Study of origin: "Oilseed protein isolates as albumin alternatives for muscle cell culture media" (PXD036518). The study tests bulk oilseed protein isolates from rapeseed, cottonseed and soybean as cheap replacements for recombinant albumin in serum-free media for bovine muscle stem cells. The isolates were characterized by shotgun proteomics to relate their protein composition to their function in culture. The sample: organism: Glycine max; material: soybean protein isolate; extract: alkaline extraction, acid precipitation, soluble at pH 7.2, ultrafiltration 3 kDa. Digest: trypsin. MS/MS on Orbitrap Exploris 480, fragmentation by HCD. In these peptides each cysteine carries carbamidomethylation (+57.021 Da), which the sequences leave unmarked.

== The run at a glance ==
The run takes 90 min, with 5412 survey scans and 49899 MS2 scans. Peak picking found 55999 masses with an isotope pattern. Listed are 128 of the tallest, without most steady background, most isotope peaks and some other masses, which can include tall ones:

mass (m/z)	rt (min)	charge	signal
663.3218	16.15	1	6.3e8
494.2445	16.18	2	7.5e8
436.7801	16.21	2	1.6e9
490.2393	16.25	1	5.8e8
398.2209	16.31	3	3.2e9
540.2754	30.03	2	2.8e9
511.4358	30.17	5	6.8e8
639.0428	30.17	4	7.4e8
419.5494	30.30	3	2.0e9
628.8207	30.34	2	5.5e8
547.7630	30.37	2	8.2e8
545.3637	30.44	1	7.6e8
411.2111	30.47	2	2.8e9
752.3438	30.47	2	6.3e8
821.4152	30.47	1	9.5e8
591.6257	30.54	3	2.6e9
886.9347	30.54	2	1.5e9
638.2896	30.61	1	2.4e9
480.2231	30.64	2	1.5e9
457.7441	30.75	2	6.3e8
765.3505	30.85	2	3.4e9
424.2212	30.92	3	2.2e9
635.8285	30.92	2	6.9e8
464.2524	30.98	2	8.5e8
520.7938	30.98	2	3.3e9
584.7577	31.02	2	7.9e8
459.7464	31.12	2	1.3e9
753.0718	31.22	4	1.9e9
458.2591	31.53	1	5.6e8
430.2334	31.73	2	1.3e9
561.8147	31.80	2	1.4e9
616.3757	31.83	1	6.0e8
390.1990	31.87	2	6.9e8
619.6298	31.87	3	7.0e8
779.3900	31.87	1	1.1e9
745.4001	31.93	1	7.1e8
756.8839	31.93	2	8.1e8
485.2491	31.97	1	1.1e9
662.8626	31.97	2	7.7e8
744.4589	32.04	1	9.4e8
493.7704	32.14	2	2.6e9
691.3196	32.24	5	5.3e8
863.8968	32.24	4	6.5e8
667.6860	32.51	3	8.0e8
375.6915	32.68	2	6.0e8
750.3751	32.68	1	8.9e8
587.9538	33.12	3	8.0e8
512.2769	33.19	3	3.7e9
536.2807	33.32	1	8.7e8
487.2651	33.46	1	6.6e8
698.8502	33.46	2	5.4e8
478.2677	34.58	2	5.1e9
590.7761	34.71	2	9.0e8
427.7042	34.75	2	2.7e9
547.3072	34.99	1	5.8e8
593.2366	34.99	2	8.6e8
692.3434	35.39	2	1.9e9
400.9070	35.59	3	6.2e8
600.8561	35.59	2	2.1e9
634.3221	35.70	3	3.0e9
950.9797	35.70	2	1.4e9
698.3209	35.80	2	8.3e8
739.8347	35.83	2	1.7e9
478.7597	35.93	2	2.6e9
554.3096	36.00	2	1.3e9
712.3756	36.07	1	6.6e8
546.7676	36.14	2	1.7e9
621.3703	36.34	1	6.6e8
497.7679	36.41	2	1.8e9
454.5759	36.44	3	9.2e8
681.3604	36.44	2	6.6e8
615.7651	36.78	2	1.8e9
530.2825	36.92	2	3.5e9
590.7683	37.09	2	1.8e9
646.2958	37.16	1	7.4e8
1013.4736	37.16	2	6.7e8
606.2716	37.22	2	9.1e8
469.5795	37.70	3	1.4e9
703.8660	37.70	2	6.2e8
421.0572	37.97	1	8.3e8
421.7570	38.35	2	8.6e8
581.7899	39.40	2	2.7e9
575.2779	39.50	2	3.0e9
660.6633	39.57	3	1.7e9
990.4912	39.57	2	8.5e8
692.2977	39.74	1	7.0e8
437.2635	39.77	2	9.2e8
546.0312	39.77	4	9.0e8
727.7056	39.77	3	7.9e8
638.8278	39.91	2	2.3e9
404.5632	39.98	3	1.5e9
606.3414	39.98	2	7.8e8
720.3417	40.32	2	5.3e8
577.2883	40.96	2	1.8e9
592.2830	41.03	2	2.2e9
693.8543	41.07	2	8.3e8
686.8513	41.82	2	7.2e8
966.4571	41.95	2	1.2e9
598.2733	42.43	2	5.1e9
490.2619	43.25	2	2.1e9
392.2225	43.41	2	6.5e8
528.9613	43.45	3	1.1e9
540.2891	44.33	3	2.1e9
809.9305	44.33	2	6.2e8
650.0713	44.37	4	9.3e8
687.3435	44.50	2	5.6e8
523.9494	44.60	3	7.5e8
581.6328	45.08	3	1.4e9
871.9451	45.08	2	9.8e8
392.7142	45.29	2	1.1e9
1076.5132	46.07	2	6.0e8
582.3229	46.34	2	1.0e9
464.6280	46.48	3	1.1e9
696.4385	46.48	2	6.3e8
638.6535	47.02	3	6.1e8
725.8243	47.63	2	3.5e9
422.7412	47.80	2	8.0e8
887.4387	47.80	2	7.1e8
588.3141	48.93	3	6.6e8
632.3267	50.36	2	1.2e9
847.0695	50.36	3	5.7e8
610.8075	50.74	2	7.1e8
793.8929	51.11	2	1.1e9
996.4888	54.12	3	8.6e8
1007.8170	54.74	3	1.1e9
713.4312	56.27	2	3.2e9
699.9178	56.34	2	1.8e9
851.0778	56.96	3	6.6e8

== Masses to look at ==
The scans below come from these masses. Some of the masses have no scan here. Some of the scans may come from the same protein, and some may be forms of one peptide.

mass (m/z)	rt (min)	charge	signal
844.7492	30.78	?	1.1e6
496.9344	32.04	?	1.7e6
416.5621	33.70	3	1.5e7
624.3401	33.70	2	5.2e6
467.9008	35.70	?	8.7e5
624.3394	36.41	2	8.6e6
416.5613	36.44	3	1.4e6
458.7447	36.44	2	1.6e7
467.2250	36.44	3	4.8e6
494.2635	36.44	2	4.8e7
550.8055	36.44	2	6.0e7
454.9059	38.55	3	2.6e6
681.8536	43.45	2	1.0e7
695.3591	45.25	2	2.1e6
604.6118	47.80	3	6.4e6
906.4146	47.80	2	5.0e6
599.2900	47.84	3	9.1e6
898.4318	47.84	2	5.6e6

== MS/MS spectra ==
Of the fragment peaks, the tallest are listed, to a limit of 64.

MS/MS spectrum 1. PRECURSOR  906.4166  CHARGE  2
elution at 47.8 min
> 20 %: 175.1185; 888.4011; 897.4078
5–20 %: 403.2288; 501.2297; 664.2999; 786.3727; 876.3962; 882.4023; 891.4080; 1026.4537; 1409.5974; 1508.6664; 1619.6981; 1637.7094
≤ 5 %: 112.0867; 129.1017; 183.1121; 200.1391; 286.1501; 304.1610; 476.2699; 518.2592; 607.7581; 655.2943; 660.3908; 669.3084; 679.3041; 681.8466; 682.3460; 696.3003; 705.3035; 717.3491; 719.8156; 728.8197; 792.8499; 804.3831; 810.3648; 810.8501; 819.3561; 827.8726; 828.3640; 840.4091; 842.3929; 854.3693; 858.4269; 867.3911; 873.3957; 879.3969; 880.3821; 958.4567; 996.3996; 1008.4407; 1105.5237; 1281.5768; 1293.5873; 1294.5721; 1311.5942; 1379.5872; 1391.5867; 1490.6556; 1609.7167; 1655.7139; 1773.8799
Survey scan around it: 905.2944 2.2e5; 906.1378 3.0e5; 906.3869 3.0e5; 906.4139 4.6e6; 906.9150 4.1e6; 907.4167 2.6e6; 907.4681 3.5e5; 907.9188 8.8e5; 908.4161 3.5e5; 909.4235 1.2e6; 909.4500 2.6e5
Match: no peptide assigned

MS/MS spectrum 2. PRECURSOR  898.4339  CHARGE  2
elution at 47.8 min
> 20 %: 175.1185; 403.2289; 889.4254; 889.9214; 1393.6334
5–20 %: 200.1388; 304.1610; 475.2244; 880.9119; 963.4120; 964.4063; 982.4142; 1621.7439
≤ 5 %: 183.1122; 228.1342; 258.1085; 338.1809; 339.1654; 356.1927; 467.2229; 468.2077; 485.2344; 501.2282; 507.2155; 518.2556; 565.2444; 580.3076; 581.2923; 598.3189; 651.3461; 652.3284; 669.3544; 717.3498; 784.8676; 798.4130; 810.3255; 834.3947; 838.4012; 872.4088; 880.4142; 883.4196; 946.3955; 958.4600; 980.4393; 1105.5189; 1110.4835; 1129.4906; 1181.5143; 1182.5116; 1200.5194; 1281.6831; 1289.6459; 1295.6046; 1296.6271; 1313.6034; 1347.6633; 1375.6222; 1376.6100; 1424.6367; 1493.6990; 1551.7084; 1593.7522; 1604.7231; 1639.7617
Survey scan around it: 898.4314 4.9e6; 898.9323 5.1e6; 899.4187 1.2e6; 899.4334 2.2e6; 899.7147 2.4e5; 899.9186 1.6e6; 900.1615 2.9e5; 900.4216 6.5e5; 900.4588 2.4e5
Match: QVQELAFPGSAQDVER with a sodium ion in place of a proton (+21.982 Da); the site is not settled - probable
Assignments:
175.1185	y1
200.1388	a2
228.1342	b2
304.1610	y2
338.1809	b3-H2O
339.1654	b3-NH3
356.1927	b3
403.2289	y3
501.2282	y4-NH3
507.2155	b4
518.2556	y4
717.3498	y6
784.8676	y14^2
834.3947	y15^2
838.4012	b7
889.4254	precursor-H2O^2
889.9214	precursor-NH3^2
958.4600	y9
1105.5189	y10
1289.6459	y12
1375.6222	b13-H2O
1376.6100	b13-NH3
1393.6334	b13
1551.7084	y14-NH3
1593.7522	a15
1604.7231	b15-NH3
1621.7439	b15

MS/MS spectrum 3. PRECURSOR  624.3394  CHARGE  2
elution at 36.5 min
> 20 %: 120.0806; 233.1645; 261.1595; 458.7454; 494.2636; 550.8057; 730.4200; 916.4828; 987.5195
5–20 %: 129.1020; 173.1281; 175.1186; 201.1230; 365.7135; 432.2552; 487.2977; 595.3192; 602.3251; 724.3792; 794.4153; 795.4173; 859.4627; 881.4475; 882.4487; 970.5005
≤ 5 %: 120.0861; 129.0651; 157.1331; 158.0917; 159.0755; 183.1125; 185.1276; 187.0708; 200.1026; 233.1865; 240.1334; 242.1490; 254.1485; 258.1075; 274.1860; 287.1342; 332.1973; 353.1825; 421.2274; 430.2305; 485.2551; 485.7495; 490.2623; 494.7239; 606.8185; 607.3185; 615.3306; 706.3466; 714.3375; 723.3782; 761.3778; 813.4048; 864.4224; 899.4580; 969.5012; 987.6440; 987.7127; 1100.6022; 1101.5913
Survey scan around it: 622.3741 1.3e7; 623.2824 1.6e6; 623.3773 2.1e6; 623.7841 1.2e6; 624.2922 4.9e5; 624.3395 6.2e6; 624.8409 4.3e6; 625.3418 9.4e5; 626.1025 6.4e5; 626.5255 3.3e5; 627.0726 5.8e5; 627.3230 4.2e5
Match: FLAGEKDNVVR - secure
Assignments:
120.0806	immonium F
129.0651	int AG
157.1331	int LA-CO
158.0917	y1-NH3
159.0755	int GE-CO
175.1186	y1
185.1276	int LA
187.0708	int GE
233.1645	a2
242.1490	int LAG
258.1075	int AGE
261.1595	b2
274.1860	y2
332.1973	b3
365.7135	y6^2
421.2274	y7-H2O^2
430.2305	y7^2
458.7454	y8^2
485.2551	y9-H2O^2
485.7495	y9-NH3^2
487.2977	y4
494.2636	y9^2
550.8057	y10^2
602.3251	y5
615.3306	precursor-H2O^2
730.4200	y6
761.3778	b7
859.4627	y7
899.4580	y8-NH3
916.4828	y8
969.5012	y9-H2O
970.5005	y9-NH3
987.5195	y9
1100.6022	y10

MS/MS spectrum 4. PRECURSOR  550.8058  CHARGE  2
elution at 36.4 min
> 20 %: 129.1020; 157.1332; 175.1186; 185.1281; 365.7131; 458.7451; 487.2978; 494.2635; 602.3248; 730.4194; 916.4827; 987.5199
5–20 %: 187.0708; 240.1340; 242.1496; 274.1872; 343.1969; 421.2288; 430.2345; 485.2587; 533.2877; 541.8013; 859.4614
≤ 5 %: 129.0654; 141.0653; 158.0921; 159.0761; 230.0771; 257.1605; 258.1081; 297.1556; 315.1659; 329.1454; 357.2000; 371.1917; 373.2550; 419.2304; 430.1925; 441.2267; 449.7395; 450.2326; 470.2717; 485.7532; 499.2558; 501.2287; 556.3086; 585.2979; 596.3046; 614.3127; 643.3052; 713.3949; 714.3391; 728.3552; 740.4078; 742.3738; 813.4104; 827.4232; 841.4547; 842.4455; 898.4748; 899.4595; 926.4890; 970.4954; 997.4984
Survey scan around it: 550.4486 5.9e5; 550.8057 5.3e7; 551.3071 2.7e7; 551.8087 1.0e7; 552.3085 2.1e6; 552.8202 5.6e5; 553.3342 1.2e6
Against scan 3, this peptide measures about 147.07 Da lighter. Shared peaks include that scan's y6, y6^2, y7, y7^2, y8, y8^2, y9 and y9^2. Shifted by that mass: scan 3's b3 to 185.1281 (b2 here), b7 to 614.3127 (b6 here).
Match: LAGEKDNVVR - secure
Assignments:
129.0654	int AG
157.1332	a2
158.0921	y1-NH3
159.0761	int GE-CO
175.1186	y1
185.1281	b2
187.0708	int GE
230.0771	int DN
242.1496	b3
257.1605	y2-NH3
258.1081	int AGE
274.1872	y2
297.1556	int GEK-H2O
315.1659	int GEK
329.1454	int DNV
343.1969	a4
357.2000	y6-NH3^2
365.7131	y6^2
371.1917	b4
373.2550	y3
421.2288	y7-H2O^2
430.1925	int GEKD
430.2345	y7^2
449.7395	y8-H2O^2
450.2326	y8-NH3^2
458.7451	y8^2
470.2717	y4-NH3
485.2587	y9-H2O^2
485.7532	y9-NH3^2
487.2978	y4
494.2635	y9^2
541.8013	precursor-H2O^2
585.2979	y5-NH3
596.3046	b6-H2O
602.3248	y5
614.3127	b6
713.3949	y6-NH3
728.3552	b7
730.4194	y6
827.4232	b8
841.4547	y7-H2O
859.4614	y7
898.4748	y8-H2O
899.4595	y8-NH3
916.4827	y8
926.4890	b9
970.4954	y9-NH3
987.5199	y9

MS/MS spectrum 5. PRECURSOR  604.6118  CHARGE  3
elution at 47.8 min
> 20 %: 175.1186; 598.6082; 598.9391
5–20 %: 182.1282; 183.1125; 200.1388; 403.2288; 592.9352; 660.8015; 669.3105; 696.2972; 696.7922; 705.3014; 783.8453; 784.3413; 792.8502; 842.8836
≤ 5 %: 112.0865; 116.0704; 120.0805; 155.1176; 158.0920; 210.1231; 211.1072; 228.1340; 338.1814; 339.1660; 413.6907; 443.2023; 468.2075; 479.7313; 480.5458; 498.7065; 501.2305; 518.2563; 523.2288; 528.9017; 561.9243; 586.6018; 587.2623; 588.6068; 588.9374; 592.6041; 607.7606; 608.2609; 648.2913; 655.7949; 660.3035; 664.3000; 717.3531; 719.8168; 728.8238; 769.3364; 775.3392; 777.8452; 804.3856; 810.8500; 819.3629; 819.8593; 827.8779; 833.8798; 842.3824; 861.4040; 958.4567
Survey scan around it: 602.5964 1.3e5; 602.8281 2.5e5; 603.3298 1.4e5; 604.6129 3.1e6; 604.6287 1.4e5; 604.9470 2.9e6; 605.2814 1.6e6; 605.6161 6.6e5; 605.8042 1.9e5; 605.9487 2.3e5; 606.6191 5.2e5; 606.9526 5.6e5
Match: no peptide assigned

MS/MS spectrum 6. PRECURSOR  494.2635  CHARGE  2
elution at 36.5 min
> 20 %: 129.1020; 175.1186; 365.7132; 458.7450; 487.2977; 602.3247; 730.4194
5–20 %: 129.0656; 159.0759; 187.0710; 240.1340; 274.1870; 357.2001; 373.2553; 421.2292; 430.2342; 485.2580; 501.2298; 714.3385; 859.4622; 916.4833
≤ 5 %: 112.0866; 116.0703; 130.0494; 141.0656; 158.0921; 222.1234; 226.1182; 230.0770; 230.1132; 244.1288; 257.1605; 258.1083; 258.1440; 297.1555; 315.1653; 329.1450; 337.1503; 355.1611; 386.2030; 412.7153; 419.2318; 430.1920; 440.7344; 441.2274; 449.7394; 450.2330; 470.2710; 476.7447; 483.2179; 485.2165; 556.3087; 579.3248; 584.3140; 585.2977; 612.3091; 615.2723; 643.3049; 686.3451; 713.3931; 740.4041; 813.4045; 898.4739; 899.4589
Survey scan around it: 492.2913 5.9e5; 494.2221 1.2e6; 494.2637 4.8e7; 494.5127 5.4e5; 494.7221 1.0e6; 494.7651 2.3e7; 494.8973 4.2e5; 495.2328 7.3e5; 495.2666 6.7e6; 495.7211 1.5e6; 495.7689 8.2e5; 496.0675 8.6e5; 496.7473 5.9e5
Relative to scan 4, this peptide measures about 113.08 Da lighter. The two peak together, so the shorter may have broken off the longer in the ion source. Recurring here: scan 4's y4, y5, y6, y6^2, y7, y7^2, y8 and y8^2. Shifted by that mass: scan 4's b3 to 129.0656 (b2 here), b4 to 258.1083 (b3 here), b6 to 501.2298 (b5 here), b7 to 615.2723 (b6 here), b8 to 714.3385 (b7 here).
Match: AGEKDNVVR - secure
Assignments:
112.0866	immonium R-NH3
129.0656	b2
158.0921	y1-NH3
159.0759	int GE-CO
175.1186	y1
187.0710	int GE
230.0770	int DN
230.1132	a3
240.1340	int EK-H2O
244.1288	int KD
257.1605	y2-NH3
258.1083	b3
258.1440	int EK
274.1870	y2
297.1555	int GEK-H2O
315.1653	int GEK
329.1450	int DNV
357.2001	y6-NH3^2
365.7132	y6^2
373.2553	y3
386.2030	b4
421.2292	y7-H2O^2
430.1920	int GEKD
430.2342	y7^2
449.7394	y8-H2O^2
450.2330	y8-NH3^2
458.7450	y8^2
470.2710	y4-NH3
483.2179	b5-H2O
485.2580	precursor-H2O^2
487.2977	y4
501.2298	b5
584.3140	y5-H2O
585.2977	y5-NH3
602.3247	y5
615.2723	b6
686.3451	a7
713.3931	y6-NH3
714.3385	b7
730.4194	y6
813.4045	b8
859.4622	y7
898.4739	y8-H2O
899.4589	y8-NH3
916.4833	y8

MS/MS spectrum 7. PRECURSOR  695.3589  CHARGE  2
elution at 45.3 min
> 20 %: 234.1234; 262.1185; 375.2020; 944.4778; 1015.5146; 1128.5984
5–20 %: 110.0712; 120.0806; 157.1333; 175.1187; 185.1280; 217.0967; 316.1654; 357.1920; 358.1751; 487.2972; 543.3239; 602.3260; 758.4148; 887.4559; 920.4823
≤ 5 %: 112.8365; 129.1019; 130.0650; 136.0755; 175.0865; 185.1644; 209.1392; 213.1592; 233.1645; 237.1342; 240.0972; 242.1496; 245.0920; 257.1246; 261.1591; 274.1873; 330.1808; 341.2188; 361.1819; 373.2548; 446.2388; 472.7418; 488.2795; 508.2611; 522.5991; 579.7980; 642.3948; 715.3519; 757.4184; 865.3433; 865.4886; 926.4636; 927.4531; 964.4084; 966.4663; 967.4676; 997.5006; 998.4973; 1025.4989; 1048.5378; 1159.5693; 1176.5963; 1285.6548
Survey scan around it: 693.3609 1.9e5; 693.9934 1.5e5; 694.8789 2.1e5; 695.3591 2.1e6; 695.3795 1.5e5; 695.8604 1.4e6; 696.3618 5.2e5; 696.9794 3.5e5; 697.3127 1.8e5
Relative to scan 3, the neutral mass is about 142.04 Da heavier. The peaks in common include that scan's y1, y2, y4 and y5.
Match: NFLAGEK[Formyl]DNVVR - probable
Assignments:
120.0806	immonium F
157.1333	int LA-CO
175.1187	y1
185.1280	int LA
233.1645	int FL-CO
234.1234	a2
242.1496	int LAG
245.0920	b2-NH3
261.1591	int FL
262.1185	b2
274.1873	y2
357.1920	b3-H2O
358.1751	b3-NH3
373.2548	y3
375.2020	b3
446.2388	b4
472.7418	y8^2
487.2972	y4
508.2611	y9^2
602.3260	y5
758.4148	y6
887.4559	y7
926.4636	y8-H2O
927.4531	y8-NH3
944.4778	y8
997.5006	y9-H2O
998.4973	y9-NH3
1015.5146	y9
1128.5984	y10

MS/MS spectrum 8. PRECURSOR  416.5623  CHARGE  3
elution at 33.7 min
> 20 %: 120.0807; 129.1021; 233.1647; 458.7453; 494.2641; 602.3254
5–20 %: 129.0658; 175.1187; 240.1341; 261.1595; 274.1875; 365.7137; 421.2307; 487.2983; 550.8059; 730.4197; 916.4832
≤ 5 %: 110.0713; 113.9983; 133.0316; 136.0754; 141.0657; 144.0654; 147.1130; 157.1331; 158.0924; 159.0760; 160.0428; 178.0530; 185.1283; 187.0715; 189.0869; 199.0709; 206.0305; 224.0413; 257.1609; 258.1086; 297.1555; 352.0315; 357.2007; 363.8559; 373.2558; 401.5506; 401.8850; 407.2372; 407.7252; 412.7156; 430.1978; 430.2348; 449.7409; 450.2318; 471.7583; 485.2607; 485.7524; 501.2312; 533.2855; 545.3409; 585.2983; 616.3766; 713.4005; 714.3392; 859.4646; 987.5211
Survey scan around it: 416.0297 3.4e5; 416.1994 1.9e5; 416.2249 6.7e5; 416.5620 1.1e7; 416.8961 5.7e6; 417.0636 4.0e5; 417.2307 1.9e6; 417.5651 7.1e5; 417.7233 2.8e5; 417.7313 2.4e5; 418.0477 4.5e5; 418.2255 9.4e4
The same neutral mass as scan 3, in a different charge state, but 3 min earlier. Recurring here: that scan's y6^2, y7, y7^2, y8, y8^2, y9, y9^2 and y10^2.
Match: FLAGEKDNVVR - secure
Assignments:
120.0807	immonium F
129.0658	int AG
157.1331	int LA-CO
158.0924	y1-NH3
159.0760	int GE-CO
175.1187	y1
185.1283	int LA
187.0715	int GE
233.1647	a2
257.1609	y2-NH3
258.1086	int AGE
261.1595	b2
274.1875	y2
357.2007	y6-NH3^2
365.7137	y6^2
373.2558	y3
421.2307	y7-H2O^2
430.2348	y7^2
449.7409	y8-H2O^2
450.2318	y8-NH3^2
458.7453	y8^2
485.2607	y9-H2O^2
485.7524	y9-NH3^2
487.2983	y4
494.2641	y9^2
550.8059	y10^2
585.2983	y5-NH3
602.3254	y5
713.4005	y6-NH3
730.4197	y6
859.4646	y7
916.4832	y8
987.5211	y9

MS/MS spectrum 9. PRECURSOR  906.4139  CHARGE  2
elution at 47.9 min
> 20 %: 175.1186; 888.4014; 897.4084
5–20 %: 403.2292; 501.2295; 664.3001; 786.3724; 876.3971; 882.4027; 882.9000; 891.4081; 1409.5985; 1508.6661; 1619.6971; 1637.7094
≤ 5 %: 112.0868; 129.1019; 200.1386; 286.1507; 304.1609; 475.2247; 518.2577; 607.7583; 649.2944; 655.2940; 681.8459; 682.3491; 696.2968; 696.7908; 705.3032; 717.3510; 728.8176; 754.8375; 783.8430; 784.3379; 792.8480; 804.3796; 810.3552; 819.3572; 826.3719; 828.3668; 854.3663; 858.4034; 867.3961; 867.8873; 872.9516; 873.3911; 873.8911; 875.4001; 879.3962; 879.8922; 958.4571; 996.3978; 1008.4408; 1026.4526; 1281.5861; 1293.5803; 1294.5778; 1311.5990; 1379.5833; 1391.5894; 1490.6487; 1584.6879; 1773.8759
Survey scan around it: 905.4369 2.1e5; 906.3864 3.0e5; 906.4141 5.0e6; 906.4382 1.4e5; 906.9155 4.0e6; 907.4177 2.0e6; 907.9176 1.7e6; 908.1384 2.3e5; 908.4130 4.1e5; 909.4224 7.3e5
Match: no confident match

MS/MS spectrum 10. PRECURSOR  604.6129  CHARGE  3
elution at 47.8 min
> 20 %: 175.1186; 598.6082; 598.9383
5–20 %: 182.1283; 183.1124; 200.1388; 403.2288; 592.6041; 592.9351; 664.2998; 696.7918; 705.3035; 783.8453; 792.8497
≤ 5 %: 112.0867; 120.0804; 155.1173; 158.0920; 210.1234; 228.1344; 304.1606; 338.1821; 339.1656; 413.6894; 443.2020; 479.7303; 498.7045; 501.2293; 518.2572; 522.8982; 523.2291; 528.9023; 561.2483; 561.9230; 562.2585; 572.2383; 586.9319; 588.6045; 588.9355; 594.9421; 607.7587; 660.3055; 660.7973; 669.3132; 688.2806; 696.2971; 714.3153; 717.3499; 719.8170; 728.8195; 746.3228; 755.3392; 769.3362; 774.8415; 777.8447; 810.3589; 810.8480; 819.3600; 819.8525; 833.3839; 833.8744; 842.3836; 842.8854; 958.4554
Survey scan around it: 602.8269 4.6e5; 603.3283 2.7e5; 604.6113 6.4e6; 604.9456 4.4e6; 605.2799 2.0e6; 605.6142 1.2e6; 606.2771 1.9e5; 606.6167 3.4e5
Match: no peptide assigned

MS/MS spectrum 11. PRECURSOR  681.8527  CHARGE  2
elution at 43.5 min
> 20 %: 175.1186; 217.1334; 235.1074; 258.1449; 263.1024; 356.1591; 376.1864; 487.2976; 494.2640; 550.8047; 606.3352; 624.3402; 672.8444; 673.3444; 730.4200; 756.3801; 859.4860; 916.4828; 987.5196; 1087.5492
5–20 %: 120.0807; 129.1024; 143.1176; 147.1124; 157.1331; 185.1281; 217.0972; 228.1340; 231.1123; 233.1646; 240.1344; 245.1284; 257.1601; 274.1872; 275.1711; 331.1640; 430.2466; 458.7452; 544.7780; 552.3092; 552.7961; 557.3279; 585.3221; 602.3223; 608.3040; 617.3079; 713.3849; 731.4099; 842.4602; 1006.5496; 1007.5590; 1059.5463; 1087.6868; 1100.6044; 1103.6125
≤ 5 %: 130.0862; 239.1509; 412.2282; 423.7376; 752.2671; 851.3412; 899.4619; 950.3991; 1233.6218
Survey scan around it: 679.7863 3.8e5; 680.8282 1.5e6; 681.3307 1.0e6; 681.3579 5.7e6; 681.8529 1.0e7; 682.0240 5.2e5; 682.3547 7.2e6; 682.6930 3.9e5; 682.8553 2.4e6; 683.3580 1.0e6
Compared with scan 7, this peptide measures about 27.01 Da lighter. The peaks in common include scan 7's y1, y2, y4 and y5.
Match: N[Deamidated]FLAGEKDNVVR - secure
Assignments:
120.0807	immonium F
157.1331	int LA-CO
175.1186	y1
185.1281	int LA
235.1074	a2
240.1344	int EK-H2O
257.1601	y2-NH3
258.1449	int EK
263.1024	b2
274.1872	y2
376.1864	b3
458.7452	y8^2
487.2976	y4
494.2640	y9^2
550.8047	y10^2
602.3223	y5
624.3402	y11^2
672.8444	precursor-H2O^2
673.3444	precursor-NH3^2
730.4200	y6
899.4619	y8-NH3
916.4828	y8
987.5196	y9
1100.6044	y10

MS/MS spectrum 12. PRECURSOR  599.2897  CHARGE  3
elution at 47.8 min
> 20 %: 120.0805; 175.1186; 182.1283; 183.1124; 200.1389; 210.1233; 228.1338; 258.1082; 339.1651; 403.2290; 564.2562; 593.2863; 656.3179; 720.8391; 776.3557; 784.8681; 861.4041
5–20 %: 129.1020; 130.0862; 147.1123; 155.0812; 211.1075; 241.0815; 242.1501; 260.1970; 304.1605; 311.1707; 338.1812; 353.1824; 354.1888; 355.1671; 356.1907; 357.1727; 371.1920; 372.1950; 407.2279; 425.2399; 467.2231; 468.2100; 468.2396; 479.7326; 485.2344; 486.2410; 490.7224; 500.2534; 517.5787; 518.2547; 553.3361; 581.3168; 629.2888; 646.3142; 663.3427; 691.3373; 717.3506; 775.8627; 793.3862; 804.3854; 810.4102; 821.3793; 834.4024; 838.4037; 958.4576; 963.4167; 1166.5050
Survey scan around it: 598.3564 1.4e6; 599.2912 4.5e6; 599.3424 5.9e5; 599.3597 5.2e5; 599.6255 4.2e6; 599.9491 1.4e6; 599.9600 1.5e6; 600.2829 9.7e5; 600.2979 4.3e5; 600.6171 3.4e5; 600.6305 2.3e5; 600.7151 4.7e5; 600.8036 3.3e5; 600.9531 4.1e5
Same neutral mass and time as scan 2, whose b7, y2, y3, y4, y6, y9, y14^2 and y15^2 recur. So this is probably the same peptide, though this scan can't settle it alone.
Match: unassigned

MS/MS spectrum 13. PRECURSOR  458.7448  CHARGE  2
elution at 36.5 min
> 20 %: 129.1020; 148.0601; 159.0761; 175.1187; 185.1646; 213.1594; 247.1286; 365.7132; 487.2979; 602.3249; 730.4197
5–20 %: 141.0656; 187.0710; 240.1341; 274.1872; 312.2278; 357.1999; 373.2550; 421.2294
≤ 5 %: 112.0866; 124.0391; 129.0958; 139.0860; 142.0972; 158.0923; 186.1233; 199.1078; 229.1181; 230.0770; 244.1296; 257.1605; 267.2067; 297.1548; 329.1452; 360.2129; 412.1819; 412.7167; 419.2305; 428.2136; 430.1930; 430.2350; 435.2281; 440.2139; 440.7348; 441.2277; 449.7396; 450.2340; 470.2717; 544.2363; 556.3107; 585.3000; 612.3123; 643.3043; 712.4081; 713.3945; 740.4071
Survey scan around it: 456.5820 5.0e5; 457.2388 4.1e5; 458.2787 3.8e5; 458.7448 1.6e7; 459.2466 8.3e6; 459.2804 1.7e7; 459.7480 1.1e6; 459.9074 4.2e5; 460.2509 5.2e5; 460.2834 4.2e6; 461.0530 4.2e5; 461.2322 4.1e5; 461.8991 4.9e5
Relative to scan 6, the neutral mass is about 71.04 Da lighter. The two peak together, so the shorter may have broken off the longer in the ion source. Recurring here: scan 6's y1, y2, y3, y4, y5, y6, y6^2 and y7^2. Shifted by that mass: that scan's b3 to 187.0710 (b2 here), b5 to 430.1930 (b4 here), b6 to 544.2363 (b5 here), b7 to 643.3043 (b6 here).
Match: GEKDNVVR - secure
Assignments:
112.0866	immonium R-NH3
158.0923	y1-NH3
159.0761	a2
175.1187	y1
187.0710	b2
230.0770	int DN
244.1296	int KD
257.1605	y2-NH3
274.1872	y2
297.1548	b3-H2O
329.1452	int DNV
357.1999	y6-NH3^2
365.7132	y6^2
373.2550	y3
412.1819	b4-H2O
421.2294	y7-H2O^2
428.2136	int DNVV
430.1930	b4
430.2350	y7^2
449.7396	precursor-H2O^2
450.2340	precursor-NH3^2
470.2717	y4-NH3
487.2979	y4
544.2363	b5
585.3000	y5-NH3
602.3249	y5
643.3043	b6
712.4081	y6-H2O
713.3945	y6-NH3
730.4197	y6

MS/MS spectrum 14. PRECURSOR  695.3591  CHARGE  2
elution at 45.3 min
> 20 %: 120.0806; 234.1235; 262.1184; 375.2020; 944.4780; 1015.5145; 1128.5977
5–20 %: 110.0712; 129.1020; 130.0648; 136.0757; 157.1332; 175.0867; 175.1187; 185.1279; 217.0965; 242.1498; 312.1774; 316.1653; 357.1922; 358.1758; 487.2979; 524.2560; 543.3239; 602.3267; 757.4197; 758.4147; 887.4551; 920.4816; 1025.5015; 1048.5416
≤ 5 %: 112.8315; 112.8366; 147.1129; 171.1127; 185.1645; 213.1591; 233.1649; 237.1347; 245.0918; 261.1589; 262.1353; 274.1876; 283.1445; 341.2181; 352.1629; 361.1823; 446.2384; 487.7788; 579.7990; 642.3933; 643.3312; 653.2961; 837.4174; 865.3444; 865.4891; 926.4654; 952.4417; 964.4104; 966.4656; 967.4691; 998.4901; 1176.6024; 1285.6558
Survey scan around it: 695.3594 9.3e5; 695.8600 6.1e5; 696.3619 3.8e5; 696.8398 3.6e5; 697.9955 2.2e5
The same precursor as scan 7 and at about the same time. The peaks in common include that scan's y2, y4, y5, y6, y7, y8, y9 and y10.
Match: NFLAGEK[Formyl]DNVVR - probable
Assignments:
120.0806	immonium F
157.1332	int LA-CO
175.1187	y1
185.1279	int LA
233.1649	int FL-CO
234.1235	a2
242.1498	int LAG
245.0918	b2-NH3
261.1589	int FL
262.1184	b2
274.1876	y2
357.1922	b3-H2O
358.1758	b3-NH3
375.2020	b3
446.2384	b4
487.2979	y4
602.3267	y5
758.4147	y6
887.4551	y7
926.4654	y8-H2O
944.4780	y8
998.4901	y9-NH3
1015.5145	y9
1128.5977	y10

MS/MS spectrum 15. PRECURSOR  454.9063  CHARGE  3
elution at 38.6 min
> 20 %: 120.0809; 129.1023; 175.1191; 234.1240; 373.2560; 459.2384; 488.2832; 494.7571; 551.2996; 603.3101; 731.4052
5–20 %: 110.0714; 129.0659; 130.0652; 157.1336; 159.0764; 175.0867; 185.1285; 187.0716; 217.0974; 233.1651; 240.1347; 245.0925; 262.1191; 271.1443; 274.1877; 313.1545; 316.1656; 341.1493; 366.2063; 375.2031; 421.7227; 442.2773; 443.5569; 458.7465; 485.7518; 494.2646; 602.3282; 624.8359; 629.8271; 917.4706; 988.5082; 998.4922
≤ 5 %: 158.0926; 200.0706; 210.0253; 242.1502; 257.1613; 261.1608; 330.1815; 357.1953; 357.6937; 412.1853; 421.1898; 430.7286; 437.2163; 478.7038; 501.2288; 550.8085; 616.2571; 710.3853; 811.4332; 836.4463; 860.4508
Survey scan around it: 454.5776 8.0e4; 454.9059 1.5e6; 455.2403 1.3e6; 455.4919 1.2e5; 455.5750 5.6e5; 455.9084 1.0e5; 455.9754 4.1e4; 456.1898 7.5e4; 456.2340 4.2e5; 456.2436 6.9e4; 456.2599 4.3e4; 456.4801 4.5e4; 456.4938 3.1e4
Against scan 7, the neutral mass is about 27.01 Da lighter. Recurring here: scan 7's b2, b3, y1, y2 and y3. Shifted by that mass, divided by the ion's charge: that scan's y6 to 731.4052, y7 to 860.4508, y8 to 917.4706, y8^2 to 459.2384, y9 to 988.5082.
Match: NFLAGEKDN[Deamidated]VVR - secure
Assignments:
120.0809	immonium F
129.0659	int AG
157.1336	int LA-CO
158.0926	y1-NH3
159.0764	int GE-CO
175.1191	y1
185.1285	int LA
187.0716	int GE
233.1651	int FL-CO
234.1240	a2
242.1502	int LAG
245.0925	b2-NH3
257.1613	y2-NH3
261.1608	int FL
262.1191	b2
274.1877	y2
357.1953	b3-H2O
357.6937	y6-NH3^2
366.2063	y6^2
373.2560	y3
375.2031	b3
421.7227	y7-H2O^2
430.7286	y7^2
459.2384	y8^2
485.7518	y9-H2O^2
488.2832	y4
494.7571	y9^2
551.2996	y10^2
603.3101	y5
624.8359	y11^2
731.4052	y6
860.4508	y7
917.4706	y8
988.5082	y9

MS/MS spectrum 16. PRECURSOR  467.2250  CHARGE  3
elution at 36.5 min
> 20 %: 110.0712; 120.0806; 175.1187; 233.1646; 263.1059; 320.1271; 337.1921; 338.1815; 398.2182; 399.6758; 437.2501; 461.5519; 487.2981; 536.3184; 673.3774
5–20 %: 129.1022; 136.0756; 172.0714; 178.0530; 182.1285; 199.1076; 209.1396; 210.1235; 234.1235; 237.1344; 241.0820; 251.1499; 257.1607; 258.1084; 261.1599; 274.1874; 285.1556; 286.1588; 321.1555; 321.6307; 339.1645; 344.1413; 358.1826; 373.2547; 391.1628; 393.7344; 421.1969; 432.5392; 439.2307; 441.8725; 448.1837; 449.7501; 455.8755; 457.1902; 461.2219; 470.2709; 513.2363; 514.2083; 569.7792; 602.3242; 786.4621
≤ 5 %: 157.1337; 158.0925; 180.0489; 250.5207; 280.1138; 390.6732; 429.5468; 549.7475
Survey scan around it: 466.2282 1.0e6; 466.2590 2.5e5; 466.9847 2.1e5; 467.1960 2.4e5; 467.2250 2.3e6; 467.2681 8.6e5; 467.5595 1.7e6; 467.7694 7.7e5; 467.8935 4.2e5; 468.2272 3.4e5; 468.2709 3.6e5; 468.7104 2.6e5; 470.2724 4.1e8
Compared with scan 14, this peptide measures about 9.95 Da heavier. The peaks in common include that scan's y1, y2, y4 and y5.
Match: NFLAGEKDNVVR with a calcium ion in place of two protons (+37.947 Da); the site is not settled - probable
Assignments:
120.0806	immonium F
158.0925	y1-NH3
175.1187	y1
234.1235	a2
257.1607	y2-NH3
274.1874	y2
373.2547	y3
390.6732	b7-H2O^2
391.1628	b7-NH3^2
399.6758	b7^2
448.1837	b8-H2O^2
457.1902	b8^2
461.2219	precursor-H2O^3
461.5519	precursor-NH3^3
470.2709	y4-NH3
487.2981	y4
513.2363	y9^2
514.2083	b9^2
569.7792	y10^2
602.3242	y5

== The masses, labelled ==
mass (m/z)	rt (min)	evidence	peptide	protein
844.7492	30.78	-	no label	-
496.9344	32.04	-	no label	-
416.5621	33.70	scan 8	FLAGEKDNVVR	CG-4
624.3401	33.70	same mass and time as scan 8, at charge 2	FLAGEKDNVVR	CG-4
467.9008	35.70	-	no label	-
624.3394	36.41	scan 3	FLAGEKDNVVR	CG-4
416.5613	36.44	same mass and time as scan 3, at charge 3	FLAGEKDNVVR	CG-4
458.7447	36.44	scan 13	GEKDNVVR	CG-4
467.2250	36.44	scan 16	NFLAGEKDNVVR and a calcium ion in place of two protons (+37.947 Da), position not fixed by the fragments	CG-4
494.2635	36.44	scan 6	AGEKDNVVR	CG-4
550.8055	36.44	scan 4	LAGEKDNVVR	CG-4
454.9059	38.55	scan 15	NFLAGEKDN[Deamidated]VVR	CG-4
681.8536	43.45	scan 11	N[Deamidated]FLAGEKDNVVR	CG-4
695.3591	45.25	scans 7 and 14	NFLAGEK[Formyl]DNVVR	CG-4
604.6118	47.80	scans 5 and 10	no label	-
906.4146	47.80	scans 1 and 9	no label	-
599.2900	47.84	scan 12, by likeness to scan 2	QVQELAFPGSAQDVER with a sodium ion in place of a proton (+21.982 Da) (unlocalised)	CG-4
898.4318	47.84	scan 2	QVQELAFPGSAQDVER with a sodium ion in place of a proton (+21.982 Da) (unlocalised)	CG-4

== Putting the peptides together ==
- Scans 2, 3, 4, 6, 7, 8, 11, 13, 14, 15 and 16: 6 peptides of Beta-conglycinin beta subunit 2 (CG-4, F7J077). These scans cover residues 371-382 and 387-402 of its 439 residues.